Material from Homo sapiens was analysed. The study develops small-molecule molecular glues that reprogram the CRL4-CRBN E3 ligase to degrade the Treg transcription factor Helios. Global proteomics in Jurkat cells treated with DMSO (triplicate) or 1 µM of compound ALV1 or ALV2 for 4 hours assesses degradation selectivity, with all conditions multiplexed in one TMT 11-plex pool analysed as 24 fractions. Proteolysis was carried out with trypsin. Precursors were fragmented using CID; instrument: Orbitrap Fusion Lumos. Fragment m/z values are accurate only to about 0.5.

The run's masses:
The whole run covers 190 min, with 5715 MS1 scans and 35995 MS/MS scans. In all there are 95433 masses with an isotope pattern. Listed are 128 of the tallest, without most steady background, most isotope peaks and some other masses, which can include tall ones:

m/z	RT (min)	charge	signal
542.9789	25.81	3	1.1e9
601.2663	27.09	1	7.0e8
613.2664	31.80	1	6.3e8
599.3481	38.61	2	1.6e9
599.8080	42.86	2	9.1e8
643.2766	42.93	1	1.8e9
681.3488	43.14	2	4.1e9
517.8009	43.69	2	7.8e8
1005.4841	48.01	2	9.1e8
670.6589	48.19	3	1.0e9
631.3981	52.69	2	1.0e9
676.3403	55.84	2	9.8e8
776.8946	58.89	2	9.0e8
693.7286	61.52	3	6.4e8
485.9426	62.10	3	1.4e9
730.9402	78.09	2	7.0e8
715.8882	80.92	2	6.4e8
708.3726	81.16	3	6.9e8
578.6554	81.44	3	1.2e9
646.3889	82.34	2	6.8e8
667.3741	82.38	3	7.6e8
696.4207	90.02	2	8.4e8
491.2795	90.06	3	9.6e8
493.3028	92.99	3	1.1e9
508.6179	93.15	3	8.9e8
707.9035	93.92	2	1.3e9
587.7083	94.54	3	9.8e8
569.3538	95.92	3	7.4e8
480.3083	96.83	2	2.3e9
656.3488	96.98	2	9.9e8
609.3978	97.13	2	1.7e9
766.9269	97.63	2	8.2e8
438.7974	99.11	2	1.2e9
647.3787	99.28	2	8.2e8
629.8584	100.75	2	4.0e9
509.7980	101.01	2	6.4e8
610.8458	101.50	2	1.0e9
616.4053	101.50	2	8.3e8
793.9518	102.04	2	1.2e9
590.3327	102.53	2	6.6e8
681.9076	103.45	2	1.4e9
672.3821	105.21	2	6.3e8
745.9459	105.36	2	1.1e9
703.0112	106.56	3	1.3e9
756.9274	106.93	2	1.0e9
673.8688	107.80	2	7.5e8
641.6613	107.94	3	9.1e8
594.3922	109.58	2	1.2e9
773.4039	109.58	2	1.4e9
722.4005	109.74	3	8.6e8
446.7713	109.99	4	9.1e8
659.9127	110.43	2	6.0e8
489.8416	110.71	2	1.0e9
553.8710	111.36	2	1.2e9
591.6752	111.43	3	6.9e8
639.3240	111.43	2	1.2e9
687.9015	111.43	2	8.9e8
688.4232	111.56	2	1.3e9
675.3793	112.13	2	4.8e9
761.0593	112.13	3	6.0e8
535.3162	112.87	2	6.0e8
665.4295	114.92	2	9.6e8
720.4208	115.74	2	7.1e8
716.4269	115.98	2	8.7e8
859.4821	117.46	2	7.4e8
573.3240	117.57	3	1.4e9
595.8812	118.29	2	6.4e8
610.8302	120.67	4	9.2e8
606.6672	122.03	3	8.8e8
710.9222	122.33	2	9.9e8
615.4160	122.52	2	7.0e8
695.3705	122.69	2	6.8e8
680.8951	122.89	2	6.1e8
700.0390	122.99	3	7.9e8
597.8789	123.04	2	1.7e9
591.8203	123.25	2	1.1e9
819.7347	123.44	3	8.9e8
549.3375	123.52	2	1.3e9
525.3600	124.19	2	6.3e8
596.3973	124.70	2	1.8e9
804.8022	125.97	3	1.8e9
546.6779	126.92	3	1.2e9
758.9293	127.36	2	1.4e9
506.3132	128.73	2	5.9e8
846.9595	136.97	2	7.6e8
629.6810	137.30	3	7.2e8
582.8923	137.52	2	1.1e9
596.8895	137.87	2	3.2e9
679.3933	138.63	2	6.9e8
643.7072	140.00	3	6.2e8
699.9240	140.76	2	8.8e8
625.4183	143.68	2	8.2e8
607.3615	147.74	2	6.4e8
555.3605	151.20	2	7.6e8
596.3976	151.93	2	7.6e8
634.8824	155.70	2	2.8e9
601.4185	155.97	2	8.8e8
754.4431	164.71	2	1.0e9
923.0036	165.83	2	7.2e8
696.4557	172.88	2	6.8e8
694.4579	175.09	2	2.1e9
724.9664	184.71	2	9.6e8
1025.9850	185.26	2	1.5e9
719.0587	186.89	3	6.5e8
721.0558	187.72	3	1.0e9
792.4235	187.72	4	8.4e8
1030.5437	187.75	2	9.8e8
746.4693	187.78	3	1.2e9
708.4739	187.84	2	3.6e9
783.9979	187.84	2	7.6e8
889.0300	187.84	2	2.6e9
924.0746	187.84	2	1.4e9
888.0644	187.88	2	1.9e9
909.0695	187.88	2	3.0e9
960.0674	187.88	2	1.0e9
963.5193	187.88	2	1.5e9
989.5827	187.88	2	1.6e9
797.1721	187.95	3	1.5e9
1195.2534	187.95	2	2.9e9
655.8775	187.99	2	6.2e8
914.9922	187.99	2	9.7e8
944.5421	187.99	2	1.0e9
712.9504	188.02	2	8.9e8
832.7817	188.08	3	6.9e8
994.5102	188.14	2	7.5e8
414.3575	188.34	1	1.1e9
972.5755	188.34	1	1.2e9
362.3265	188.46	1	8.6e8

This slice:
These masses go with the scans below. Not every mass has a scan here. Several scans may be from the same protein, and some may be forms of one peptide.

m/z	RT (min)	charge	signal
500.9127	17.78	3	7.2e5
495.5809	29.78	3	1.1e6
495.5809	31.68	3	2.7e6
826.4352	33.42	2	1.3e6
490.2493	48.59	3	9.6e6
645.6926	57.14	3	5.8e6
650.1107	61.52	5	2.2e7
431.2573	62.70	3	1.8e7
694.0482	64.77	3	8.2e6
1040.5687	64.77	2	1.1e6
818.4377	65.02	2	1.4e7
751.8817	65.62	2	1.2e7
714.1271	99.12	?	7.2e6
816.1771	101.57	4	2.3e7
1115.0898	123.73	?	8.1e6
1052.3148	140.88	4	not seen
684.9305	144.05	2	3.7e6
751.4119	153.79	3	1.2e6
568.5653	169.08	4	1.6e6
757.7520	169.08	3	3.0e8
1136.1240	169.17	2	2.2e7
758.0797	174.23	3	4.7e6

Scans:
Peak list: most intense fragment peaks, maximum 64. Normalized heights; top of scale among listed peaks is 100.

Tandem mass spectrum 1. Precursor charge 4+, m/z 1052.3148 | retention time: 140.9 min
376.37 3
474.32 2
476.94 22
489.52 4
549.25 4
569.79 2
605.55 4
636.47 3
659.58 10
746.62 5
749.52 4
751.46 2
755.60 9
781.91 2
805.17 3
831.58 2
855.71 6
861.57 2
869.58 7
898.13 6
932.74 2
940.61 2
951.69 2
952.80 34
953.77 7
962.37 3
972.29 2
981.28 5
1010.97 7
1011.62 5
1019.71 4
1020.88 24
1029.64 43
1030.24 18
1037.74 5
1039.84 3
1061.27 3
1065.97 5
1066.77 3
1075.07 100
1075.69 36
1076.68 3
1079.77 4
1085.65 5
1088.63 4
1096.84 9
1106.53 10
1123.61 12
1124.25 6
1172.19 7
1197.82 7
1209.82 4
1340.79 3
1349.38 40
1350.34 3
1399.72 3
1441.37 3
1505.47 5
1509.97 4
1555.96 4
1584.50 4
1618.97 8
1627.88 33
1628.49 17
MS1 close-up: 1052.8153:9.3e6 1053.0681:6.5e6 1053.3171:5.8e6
Fragment matches: 376.37 [y1]; 489.52 [y2]; 659.58 [y4]; 855.71 [y6]; 952.80 [y7]; 476.94 [y7^2]; 1039.84 [y8]; 1096.84 [y9]; 1197.82 [y10]; 1509.97 [y13]; 755.60 [y13^2]; 932.74 [y16^2]; 981.28 [y17^2]; 1029.64 [y18^2]; 474.32 [b2]; 831.58 [b3]; 1209.82 [b7]; 605.55 [b7^2]; 805.17 [b12^2]; 869.58 [b13^2]; 898.13 [b14^2]; 1075.07 [b17^2]; 1123.61 [b18^2]; 1172.19 [b19^2]; 1349.38 [b22^2]; 1441.37 [b24^2]; 1505.47 [b25^2]; 1555.96 [b26^2]; 1584.50 [b27^2]; 1627.88 [b28^2]; 1079.77 [y9-NH3]; 1020.88 [y18-H2O^2]; 1618.97 [b28-H2O^2]; 953.77 [y7 13C]
Candidate peptides:
  [TMT6plex]-EDK[TMT6plex]PPLAPSGGTEGPEQPPPPC[Carbamidomethyl]PSQTGSPPVGLIK[TMT6plex]: 0.99
Source protein: Ataxin-2-like protein (ATXN2L, Q8WWM7)

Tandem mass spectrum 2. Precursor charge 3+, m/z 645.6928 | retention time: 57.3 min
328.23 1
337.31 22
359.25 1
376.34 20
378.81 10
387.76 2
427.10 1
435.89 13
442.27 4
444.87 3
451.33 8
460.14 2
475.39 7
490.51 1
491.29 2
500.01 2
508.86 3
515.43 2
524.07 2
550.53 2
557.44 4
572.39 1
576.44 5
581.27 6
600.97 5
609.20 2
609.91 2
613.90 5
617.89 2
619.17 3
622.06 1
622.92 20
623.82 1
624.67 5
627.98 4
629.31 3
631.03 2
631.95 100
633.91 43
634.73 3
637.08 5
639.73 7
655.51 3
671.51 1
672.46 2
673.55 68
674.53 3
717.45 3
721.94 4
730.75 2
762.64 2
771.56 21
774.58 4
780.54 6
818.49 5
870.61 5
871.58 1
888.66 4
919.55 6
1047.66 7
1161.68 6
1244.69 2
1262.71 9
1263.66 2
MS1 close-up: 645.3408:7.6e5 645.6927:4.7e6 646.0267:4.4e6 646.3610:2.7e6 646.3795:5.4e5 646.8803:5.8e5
Fragment matches: 376.34 [y1]; 475.39 [y2]; 576.44 [y3]; 673.55 [y4]; 337.31 [y4^2]; 774.58 [y5]; 888.66 [y6]; 444.87 [y6^2]; 508.86 [y7^2]; 557.44 [b3]; 717.45 [b4]; 818.49 [b5]; 919.55 [b6]; 1047.66 [b7]; 1161.68 [b8]; 1262.71 [b9]; 631.95 [b9^2]; 655.51 [y4-H2O]; 378.81 [y5-H2O^2]; 870.61 [y6-H2O]; 435.89 [y6-H2O^2]; 451.33 [b6-H2O^2]; 1244.69 [b9-H2O]; 622.92 [b9-H2O^2]; 721.94 [b11-H2O^2]; 771.56 [b12-H2O^2]; 674.53 [y4 13C]; 871.58 [y6-H2O 13C]; 1263.66 [b9 13C]
Candidate peptides:
  [TMT6plex]-EVVC[Carbamidomethyl]TTQNTPTVK[TMT6plex]: 0.99
Source protein: RecQ-like DNA helicase BLM (BLM, P54132)

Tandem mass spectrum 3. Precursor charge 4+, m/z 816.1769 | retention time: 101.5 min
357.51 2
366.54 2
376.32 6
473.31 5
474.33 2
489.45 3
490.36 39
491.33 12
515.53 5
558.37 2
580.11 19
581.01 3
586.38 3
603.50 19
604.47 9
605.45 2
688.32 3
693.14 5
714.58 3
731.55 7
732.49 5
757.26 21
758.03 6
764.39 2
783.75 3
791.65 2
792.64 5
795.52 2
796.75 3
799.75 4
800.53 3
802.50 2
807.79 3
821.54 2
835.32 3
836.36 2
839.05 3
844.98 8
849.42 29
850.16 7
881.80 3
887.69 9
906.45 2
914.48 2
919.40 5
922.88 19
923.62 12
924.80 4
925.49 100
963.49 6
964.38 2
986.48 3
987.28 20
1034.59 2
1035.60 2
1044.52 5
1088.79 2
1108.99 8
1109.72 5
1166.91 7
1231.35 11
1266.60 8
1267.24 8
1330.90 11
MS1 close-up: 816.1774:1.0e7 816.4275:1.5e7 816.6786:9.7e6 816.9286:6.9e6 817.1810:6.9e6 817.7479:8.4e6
Fragment matches: 376.32 [y1]; 490.36 [y2]; 603.50 [y3]; 731.55 [y4]; 802.50 [y5]; 558.37 [b3]; 580.11 [b6^2]; 757.26 [b9^2]; 849.42 [b11^2]; 922.88 [b12^2]; 1266.60 [b18^2]; 473.31 [y2-NH3]; 586.38 [y3-NH3]; 714.58 [y4-NH3]; 474.33 [y2-NH3 13C]; 491.33 [y2 13C]; 604.47 [y3 13C]
Candidate peptides:
  [TMT6plex]-VNDNK[TMT6plex]EPEQIAFQDEDEAQLNK[TMT6plex]: 0.99
Source protein: Chromatin assembly factor 1 subunit B (CHAF1B, Q13112)

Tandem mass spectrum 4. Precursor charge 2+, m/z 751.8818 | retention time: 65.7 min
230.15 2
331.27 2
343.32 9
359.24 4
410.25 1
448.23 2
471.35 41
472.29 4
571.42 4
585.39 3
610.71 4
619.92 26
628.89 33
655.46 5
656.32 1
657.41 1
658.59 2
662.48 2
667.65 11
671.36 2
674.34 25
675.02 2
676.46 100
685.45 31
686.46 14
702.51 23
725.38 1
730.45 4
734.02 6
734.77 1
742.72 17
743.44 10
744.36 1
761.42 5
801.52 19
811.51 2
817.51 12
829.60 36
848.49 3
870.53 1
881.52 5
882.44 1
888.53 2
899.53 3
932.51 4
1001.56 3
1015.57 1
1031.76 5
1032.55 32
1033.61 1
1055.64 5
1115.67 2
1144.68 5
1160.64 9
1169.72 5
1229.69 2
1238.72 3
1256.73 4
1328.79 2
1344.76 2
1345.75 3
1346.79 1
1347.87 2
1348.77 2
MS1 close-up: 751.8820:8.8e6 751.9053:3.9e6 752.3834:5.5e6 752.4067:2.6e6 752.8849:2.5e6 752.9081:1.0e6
Fragment matches: 674.34 [y6]; 761.42 [y7]; 848.49 [y8]; 1032.55 [y10]; 1160.64 [y11]; 343.32 [b1]; 471.35 [b2]; 655.46 [b4]; 829.60 [b6]; 1055.64 [b8]; 1169.72 [b9]; 1256.73 [b10]; 811.51 [b6-H2O]; 1238.72 [b10-H2O]; 801.52 [a6]; 472.29 [b2 13C]; 1033.61 [y10 13C]
Candidate peptides:
  [TMT6plex]-LQPSSSPENSLD: 0.99
Source protein: Ataxin-2-like protein (ATXN2L, Q8WWM7)

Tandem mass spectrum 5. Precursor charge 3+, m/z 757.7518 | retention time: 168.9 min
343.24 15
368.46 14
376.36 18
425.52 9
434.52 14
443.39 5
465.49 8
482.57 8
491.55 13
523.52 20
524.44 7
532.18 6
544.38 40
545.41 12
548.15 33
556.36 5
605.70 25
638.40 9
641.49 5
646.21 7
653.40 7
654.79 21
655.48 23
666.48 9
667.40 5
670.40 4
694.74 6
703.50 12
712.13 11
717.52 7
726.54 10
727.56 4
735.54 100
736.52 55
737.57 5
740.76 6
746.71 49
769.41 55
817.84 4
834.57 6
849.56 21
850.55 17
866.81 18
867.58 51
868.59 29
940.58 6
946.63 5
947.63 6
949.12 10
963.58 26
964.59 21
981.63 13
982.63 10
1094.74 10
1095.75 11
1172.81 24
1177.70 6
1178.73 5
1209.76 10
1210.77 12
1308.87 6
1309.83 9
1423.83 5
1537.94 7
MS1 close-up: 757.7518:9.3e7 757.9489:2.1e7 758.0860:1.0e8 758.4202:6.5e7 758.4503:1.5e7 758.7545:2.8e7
Fragment matches: 376.36 [y1]; 523.52 [y2]; 638.40 [y3]; 735.54 [y4]; 368.46 [y4^2]; 849.56 [y5]; 963.58 [y6]; 482.57 [y6^2]; 1177.70 [y8]; 544.38 [b3]; 641.49 [b4]; 867.58 [b6]; 434.52 [b6^2]; 981.63 [b7]; 491.55 [b7^2]; 1094.74 [b8]; 548.15 [b8^2]; 1209.76 [b9]; 605.70 [b9^2]; 1308.87 [b10]; 654.79 [b10^2]; 712.13 [b11^2]; 769.41 [b12^2]; 717.52 [y4-H2O]; 946.63 [y6-NH3]; 726.54 [a5]; 524.44 [y2 13C]; 545.41 [b3 13C]; 736.52 [y4 13C]; 868.59 [b6 13C]; 982.63 [b7 13C]; 1178.73 [y8 13C]
Candidate peptides:
  [TMT6plex]-NAEPLINLDVNNPDFK[TMT6plex]: 0.99
Source protein: RNA transcription, translation and transport factor protein (RTRAF, Q9Y224)

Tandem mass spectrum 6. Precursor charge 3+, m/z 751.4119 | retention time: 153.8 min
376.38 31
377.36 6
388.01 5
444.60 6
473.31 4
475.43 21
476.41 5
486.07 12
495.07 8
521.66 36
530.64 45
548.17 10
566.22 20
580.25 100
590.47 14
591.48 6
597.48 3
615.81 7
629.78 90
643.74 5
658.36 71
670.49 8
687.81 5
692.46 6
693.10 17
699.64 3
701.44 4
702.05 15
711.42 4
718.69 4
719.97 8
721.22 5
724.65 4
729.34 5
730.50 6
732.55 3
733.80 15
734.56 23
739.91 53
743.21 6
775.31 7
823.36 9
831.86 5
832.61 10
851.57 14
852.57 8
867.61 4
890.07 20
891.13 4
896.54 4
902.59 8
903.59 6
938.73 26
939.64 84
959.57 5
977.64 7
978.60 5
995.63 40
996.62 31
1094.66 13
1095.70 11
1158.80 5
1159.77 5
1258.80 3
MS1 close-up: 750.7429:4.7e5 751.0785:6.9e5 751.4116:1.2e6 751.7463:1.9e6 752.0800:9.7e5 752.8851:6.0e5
Fragment matches: 376.38 [y1]; 475.43 [y2]; 590.47 [y3]; 851.57 [y5]; 995.63 [y7]; 1094.66 [y8]; 548.17 [y8^2]; 597.48 [y9^2]; 739.91 [y12^2]; 938.73 [y15^2]; 495.07 [b6^2]; 530.64 [b7^2]; 1158.80 [b8]; 580.25 [b8^2]; 629.78 [b9^2]; 658.36 [b10^2]; 701.44 [b11^2]; 732.55 [y4-H2O]; 977.64 [y7-H2O]; 692.46 [b11-H2O^2]; 476.41 [y2 13C]; 591.48 [y3 13C]; 852.57 [y5 13C]; 996.62 [y7 13C]; 1095.70 [y8 13C]
Candidate peptides:
  [TMT6plex]-M[Oxidation]LHFLTAVVGSTC[Carbamidomethyl]DVK[TMT6plex]: 0.99
Source protein: Ataxin-2-like protein (ATXN2L, Q8WWM7)

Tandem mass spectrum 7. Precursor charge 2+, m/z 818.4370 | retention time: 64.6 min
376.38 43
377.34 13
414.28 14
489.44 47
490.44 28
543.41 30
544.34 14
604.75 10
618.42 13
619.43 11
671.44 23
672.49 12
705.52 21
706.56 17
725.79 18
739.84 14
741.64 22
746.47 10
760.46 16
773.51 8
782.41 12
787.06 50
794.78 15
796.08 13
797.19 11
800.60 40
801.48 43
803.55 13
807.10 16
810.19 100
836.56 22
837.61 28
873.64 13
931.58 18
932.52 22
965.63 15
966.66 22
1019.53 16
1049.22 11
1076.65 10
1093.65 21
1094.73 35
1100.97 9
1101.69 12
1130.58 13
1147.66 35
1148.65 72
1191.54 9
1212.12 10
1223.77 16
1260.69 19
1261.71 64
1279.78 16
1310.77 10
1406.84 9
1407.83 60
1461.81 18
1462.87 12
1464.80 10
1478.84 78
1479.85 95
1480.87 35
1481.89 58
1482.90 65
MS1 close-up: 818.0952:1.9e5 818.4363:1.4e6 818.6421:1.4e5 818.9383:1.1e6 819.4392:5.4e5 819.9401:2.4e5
Fragment matches: 376.38 [y1]; 489.44 [y2]; 618.42 [y3]; 705.52 [y4]; 836.56 [y5]; 965.63 [y6]; 1093.65 [y7]; 414.28 [b2]; 543.41 [b3]; 671.44 [b4]; 800.60 [b5]; 931.58 [b6]; 1147.66 [b8]; 1260.69 [b9]; 1076.65 [y7-NH3]; 782.41 [b5-H2O]; 1130.58 [b8-NH3]; 377.34 [y1 13C]; 544.34 [b3 13C]; 672.49 [b4 13C]
Candidate peptides:
  [TMT6plex]-PSEQEMSEIK[TMT6plex]: 0.99
Source protein: Brefeldin A-inhibited guanine nucleotide-exchange protein 1 (ARFGEF1, Q9Y6D6)

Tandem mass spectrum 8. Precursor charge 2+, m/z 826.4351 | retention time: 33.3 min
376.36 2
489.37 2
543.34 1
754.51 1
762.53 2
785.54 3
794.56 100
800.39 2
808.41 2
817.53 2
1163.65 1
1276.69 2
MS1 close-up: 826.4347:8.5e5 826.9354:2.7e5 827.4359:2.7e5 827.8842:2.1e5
Compared with scan 7, the neutral mass is about 16.00 Da heavier. The peaks in common include scan 7's b3, b5, y1 and y2. Moved by the same mass: that scan's b8 to 1163.65, b9 to 1276.69.
Fragment matches: 376.36 [y1]; 489.37 [y2]; 543.34 [b3]; 800.39 [b5]; 1163.65 [b8]; 1276.69 [b9]; 817.53 [prec-H2O^2]
Candidate peptides:
  [TMT6plex]-PSEQEM[Oxidation]SEIK[TMT6plex]: 0.90
Source protein: Brefeldin A-inhibited guanine nucleotide-exchange protein 1 (ARFGEF1, Q9Y6D6)

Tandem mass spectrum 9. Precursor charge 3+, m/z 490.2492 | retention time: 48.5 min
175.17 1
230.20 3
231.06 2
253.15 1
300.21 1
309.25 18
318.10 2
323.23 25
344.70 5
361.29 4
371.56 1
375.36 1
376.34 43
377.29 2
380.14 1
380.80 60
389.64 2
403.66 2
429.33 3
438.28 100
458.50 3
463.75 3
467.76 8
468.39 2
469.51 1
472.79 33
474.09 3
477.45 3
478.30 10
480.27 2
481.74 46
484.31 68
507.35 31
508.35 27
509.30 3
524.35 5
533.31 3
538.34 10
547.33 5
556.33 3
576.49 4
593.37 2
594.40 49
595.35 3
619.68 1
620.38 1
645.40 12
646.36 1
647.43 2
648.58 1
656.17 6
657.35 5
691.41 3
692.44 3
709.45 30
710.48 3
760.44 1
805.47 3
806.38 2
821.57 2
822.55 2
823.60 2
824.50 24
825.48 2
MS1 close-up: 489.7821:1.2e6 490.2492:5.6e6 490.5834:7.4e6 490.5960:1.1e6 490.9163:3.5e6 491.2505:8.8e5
Fragment matches: 376.34 [y1]; 507.35 [y2]; 594.40 [y3]; 709.45 [y4]; 824.50 [y5]; 361.29 [b1]; 645.40 [b3]; 323.23 [b3^2]; 760.44 [b4]; 380.80 [b4^2]; 438.28 [b5^2]; 547.33 [b7^2]; 576.49 [y3-H2O]; 691.41 [y4-H2O]; 538.34 [b7-H2O^2]; 484.31 [prec-H2O^3]; 377.29 [y1 13C]; 595.35 [y3 13C]; 646.36 [b3 13C]; 710.48 [y4 13C]; 825.48 [y5 13C]
Candidate peptides:
  [TMT6plex]-MFHDDSMK[TMT6plex]: 0.99
Source protein: Chromatin assembly factor 1 subunit B (CHAF1B, Q13112)

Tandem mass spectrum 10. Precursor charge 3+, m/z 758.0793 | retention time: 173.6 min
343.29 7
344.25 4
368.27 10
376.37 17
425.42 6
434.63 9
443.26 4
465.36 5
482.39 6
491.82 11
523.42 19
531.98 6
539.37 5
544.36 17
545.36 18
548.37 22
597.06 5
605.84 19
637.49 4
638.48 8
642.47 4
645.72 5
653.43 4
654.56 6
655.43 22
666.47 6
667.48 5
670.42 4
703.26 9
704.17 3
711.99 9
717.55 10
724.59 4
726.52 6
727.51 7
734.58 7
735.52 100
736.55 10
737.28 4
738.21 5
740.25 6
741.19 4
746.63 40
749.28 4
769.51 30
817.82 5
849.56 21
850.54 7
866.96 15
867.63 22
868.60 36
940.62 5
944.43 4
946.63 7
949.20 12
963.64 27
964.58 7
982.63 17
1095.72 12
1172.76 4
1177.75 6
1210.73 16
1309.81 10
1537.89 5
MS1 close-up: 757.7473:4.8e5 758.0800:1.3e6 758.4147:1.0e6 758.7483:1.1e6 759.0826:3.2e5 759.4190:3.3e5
Fragment matches: 376.37 [y1]; 523.42 [y2]; 638.48 [y3]; 735.52 [y4]; 368.27 [y4^2]; 849.56 [y5]; 425.42 [y5^2]; 963.64 [y6]; 482.39 [y6^2]; 531.98 [y7^2]; 1177.75 [y8]; 544.36 [b3]; 867.63 [b6]; 434.63 [b6^2]; 982.63 [b7]; 491.82 [b7^2]; 1095.72 [b8]; 548.37 [b8^2]; 1210.73 [b9]; 605.84 [b9^2]; 1309.81 [b10]; 655.43 [b10^2]; 1537.89 [b12]; 769.51 [b12^2]; 949.20 [b15^2]; 717.55 [y4-H2O]; 946.63 [y6-NH3]; 539.37 [b8-H2O^2]; 597.06 [b9-H2O^2]; 726.52 [a5]; 703.26 [y10^2 or b11-H2O^2]
Candidate peptides:
  [TMT6plex]-NAEPLIN[Deamidated]LDVNNPDFK[TMT6plex]: 0.45
  [TMT6plex]-N[Deamidated]AEPLINLDVNNPDFK[TMT6plex]: 0.40
Source protein: RNA transcription, translation and transport factor protein (RTRAF, Q9Y224)

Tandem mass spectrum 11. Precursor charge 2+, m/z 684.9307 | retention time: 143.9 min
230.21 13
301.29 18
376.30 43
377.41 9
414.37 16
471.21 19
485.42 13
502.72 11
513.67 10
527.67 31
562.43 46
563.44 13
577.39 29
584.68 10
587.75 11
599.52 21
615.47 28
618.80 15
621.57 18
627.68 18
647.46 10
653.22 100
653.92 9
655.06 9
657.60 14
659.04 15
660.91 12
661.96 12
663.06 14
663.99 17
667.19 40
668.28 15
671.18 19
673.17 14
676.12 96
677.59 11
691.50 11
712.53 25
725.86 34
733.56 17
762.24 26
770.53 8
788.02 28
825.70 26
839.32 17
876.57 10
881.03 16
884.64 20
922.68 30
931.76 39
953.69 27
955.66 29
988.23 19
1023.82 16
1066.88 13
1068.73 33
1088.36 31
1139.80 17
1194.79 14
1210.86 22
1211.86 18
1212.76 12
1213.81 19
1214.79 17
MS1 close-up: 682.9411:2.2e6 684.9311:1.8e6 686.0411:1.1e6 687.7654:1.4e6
Fragment matches: 657.60 [y5]; 770.53 [y6]; 884.64 [y7]; 955.66 [y8]; 1068.73 [y9]; 301.29 [b1]; 414.37 [b2]; 485.42 [b3]; 599.52 [b4]; 712.53 [b5]; 825.70 [b6]; 953.69 [b7]; 1066.88 [b8]; 1194.79 [b9]; 676.12 [prec-H2O^2]
Candidate peptides:
  [TMT6plex]-ALANLLQIQR: 0.99
Source protein: RNA transcription, translation and transport factor protein (RTRAF, Q9Y224)

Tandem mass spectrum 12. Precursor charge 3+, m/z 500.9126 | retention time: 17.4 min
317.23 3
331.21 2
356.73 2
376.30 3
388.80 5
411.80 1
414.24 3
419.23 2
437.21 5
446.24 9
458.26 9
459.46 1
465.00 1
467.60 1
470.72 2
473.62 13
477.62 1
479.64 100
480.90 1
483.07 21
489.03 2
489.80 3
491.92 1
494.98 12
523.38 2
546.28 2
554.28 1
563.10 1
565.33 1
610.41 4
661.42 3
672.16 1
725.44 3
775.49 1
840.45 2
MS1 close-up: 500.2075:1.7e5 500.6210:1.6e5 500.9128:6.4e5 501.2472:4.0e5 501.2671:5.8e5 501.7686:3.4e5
Fragment matches: 376.30 [y1]; 523.38 [y2]; 610.41 [y3]; 725.44 [y4]; 840.45 [y5]; 661.42 [b3]; 331.21 [b3^2]; 388.80 [b4^2]; 446.24 [b5^2]; 437.21 [b5-H2O^2]; 494.98 [prec-H2O^3]
Candidate peptides:
  [TMT6plex]-M[Oxidation]FHDDSM[Oxidation]K[TMT6plex]: 0.99
Source protein: Chromatin assembly factor 1 subunit B (CHAF1B, Q13112)

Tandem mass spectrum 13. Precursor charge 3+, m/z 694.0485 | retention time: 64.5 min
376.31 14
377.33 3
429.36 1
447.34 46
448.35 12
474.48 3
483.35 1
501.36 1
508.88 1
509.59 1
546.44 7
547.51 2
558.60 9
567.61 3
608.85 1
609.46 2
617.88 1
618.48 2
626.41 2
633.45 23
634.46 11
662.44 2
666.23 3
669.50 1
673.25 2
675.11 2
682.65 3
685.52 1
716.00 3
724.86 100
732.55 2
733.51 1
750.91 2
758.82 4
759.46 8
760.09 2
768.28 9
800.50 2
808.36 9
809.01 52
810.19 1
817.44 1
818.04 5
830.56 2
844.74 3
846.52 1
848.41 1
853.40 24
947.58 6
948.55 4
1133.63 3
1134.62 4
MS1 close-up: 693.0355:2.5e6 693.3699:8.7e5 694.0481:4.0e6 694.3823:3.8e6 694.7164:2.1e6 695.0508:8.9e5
Fragment matches: 376.31 [y1]; 447.34 [y2]; 546.44 [y3]; 633.45 [y4]; 732.55 [y5]; 675.11 [b11^2]; 724.86 [b12^2]; 768.28 [b13^2]; 853.40 [b15^2]; 758.82 [b13-H2O^2]; 808.36 [b14-H2O^2]; 558.60 [y9-H2O^2 or b9-H2O^2]; 377.33 [y1 13C]; 448.35 [y2 13C]; 547.51 [y3 13C]; 634.46 [y4 13C]; 733.51 [y5 13C]
Candidate peptides:
  [TMT6plex]-TSSDNNVSVTNVSVAK[TMT6plex]: 0.99
Source protein: RecQ-like DNA helicase BLM (BLM, P54132)

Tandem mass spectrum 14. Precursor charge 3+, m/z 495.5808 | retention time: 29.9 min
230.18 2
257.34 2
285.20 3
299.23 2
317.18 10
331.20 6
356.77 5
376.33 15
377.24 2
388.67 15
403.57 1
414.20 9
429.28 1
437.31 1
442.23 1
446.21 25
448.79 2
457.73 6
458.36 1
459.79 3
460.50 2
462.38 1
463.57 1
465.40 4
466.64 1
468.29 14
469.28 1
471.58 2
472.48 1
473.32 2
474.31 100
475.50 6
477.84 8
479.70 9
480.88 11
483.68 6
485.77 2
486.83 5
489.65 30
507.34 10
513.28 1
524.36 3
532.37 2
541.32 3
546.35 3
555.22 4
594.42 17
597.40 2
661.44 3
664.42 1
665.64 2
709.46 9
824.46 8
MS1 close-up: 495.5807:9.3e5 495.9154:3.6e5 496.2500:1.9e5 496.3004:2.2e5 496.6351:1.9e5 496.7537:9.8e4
Against scan 12, the neutral mass is about 16.00 Da lighter. Recurring here: scan 12's b3, b3^2, b4^2, b5^2 and y1. Shifted by that mass: that scan's y2 to 507.34, y3 to 594.42, y4 to 709.46, y5 to 824.46.
Fragment matches: 376.33 [y1]; 507.34 [y2]; 594.42 [y3]; 709.46 [y4]; 824.46 [y5]; 524.36 [b2]; 661.44 [b3]; 331.20 [b3^2]; 388.67 [b4^2]; 446.21 [b5^2]; 480.88 [b6-H2O^2]
Candidate peptides:
  [TMT6plex]-M[Oxidation]FHDDSMK[TMT6plex]: 0.99
Source protein: Chromatin assembly factor 1 subunit B (CHAF1B, Q13112)

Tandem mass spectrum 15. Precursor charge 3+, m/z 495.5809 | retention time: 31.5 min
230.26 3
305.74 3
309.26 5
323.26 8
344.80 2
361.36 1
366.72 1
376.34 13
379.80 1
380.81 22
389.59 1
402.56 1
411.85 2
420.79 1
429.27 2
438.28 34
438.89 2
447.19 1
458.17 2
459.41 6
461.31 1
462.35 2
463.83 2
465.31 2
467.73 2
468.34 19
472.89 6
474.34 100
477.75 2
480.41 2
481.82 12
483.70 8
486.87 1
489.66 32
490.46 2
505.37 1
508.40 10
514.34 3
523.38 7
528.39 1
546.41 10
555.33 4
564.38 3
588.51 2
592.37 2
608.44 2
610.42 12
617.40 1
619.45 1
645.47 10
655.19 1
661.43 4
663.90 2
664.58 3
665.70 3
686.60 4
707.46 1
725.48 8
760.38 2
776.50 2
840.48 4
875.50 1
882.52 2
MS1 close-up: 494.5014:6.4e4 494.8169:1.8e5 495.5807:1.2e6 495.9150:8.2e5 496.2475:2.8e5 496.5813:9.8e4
Relative to scan 12, the neutral mass is about 16.00 Da lighter. Recurring here: scan 12's y1, y2, y3, y4 and y5. Moved by the same mass, divided by the ion's charge: that scan's b3 to 645.47, b3^2 to 323.26, b4^2 to 380.81, b5^2 to 438.28.
Fragment matches: 376.34 [y1]; 523.38 [y2]; 610.42 [y3]; 305.74 [y3^2]; 725.48 [y4]; 840.48 [y5]; 508.40 [b2]; 645.47 [b3]; 323.26 [b3^2]; 380.81 [b4^2]; 438.28 [b5^2]; 481.82 [b6^2]; 555.33 [b7^2]; 429.27 [b5-H2O^2]; 546.41 [b7-H2O^2]
Candidate peptides:
  [TMT6plex]-MFHDDSM[Oxidation]K[TMT6plex]: 0.99
Source protein: Chromatin assembly factor 1 subunit B (CHAF1B, Q13112)

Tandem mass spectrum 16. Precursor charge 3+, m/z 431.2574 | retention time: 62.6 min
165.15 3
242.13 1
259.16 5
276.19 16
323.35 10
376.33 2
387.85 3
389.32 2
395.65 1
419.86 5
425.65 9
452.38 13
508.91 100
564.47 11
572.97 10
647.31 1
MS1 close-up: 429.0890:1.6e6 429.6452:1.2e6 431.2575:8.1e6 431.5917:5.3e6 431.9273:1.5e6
Fragment matches: 376.33 [y1]; 323.35 [y3^2]; 387.85 [y4^2]; 452.38 [y5^2]; 508.91 [y6^2]; 572.97 [y7^2]; 276.19 [b2]; 389.32 [b3]; 647.31 [b5]; 425.65 [prec-H2O^3]
Candidate peptides:
  FQLEELRK[TMT6plex]: 0.99
Source protein: Ataxin-2-like protein (ATXN2L, Q8WWM7)

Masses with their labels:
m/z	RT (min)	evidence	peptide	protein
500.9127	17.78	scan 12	[TMT6plex]-M[Oxidation]FHDDSM[Oxidation]K[TMT6plex]	CHAF1B
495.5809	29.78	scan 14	[TMT6plex]-M[Oxidation]FHDDSMK[TMT6plex]	CHAF1B
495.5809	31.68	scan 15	[TMT6plex]-MFHDDSM[Oxidation]K[TMT6plex]	CHAF1B
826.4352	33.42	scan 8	[TMT6plex]-PSEQEM[Oxidation]SEIK[TMT6plex]	ARFGEF1
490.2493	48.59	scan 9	[TMT6plex]-MFHDDSMK[TMT6plex]	CHAF1B
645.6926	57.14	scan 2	[TMT6plex]-EVVC[Carbamidomethyl]TTQNTPTVK[TMT6plex]	BLM
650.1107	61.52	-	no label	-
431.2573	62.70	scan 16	FQLEELRK[TMT6plex]	ATXN2L
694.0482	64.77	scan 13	[TMT6plex]-TSSDNNVSVTNVSVAK[TMT6plex]	BLM
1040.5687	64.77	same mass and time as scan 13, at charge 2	[TMT6plex]-TSSDNNVSVTNVSVAK[TMT6plex]	BLM
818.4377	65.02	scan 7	[TMT6plex]-PSEQEMSEIK[TMT6plex]	ARFGEF1
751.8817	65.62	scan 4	[TMT6plex]-LQPSSSPENSLD	ATXN2L
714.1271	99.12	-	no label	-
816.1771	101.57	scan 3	[TMT6plex]-VNDNK[TMT6plex]EPEQIAFQDEDEAQLNK[TMT6plex]	CHAF1B
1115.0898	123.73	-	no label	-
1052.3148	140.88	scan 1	[TMT6plex]-EDK[TMT6plex]PPLAPSGGTEGPEQPPPPC[Carbamidomethyl]PSQTGSPPVGLIK[TMT6plex]	ATXN2L
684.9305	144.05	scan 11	[TMT6plex]-ALANLLQIQR	RTRAF
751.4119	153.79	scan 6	[TMT6plex]-M[Oxidation]LHFLTAVVGSTC[Carbamidomethyl]DVK[TMT6plex]	ATXN2L
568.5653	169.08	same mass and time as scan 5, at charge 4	[TMT6plex]-NAEPLINLDVNNPDFK[TMT6plex]	RTRAF
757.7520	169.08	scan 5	[TMT6plex]-NAEPLINLDVNNPDFK[TMT6plex]	RTRAF
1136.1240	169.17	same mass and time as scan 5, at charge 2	[TMT6plex]-NAEPLINLDVNNPDFK[TMT6plex]	RTRAF
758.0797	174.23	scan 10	[TMT6plex]-NAEPLIN[Deamidated]LDVNNPDFK[TMT6plex] (site uncertain)	RTRAF

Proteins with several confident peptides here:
- Scans 1, 4, 6 and 16: 4 peptides of Ataxin-2-like protein (ATXN2L, Q8WWM7). These scans cover residues 123-138, 540-547, 554-565 and 607-641 of its 1075 residues.
- Scans 2 and 13: 2 peptides of RecQ-like DNA helicase BLM (BLM, P54132). These scans cover residues 41-56 and 117-129 of its 1417 residues.
- Scans 3, 9, 12, 14 and 15: 2 peptides of Chromatin assembly factor 1 subunit B (CHAF1B, Q13112). These scans cover residues 95-116 and 227-234 of its 559 residues.
- Scans 5, 10 and 11: 2 peptides of RNA transcription, translation and transport factor protein (RTRAF, Q9Y224). These scans cover residues 116-131 and 136-145 of its 244 residues.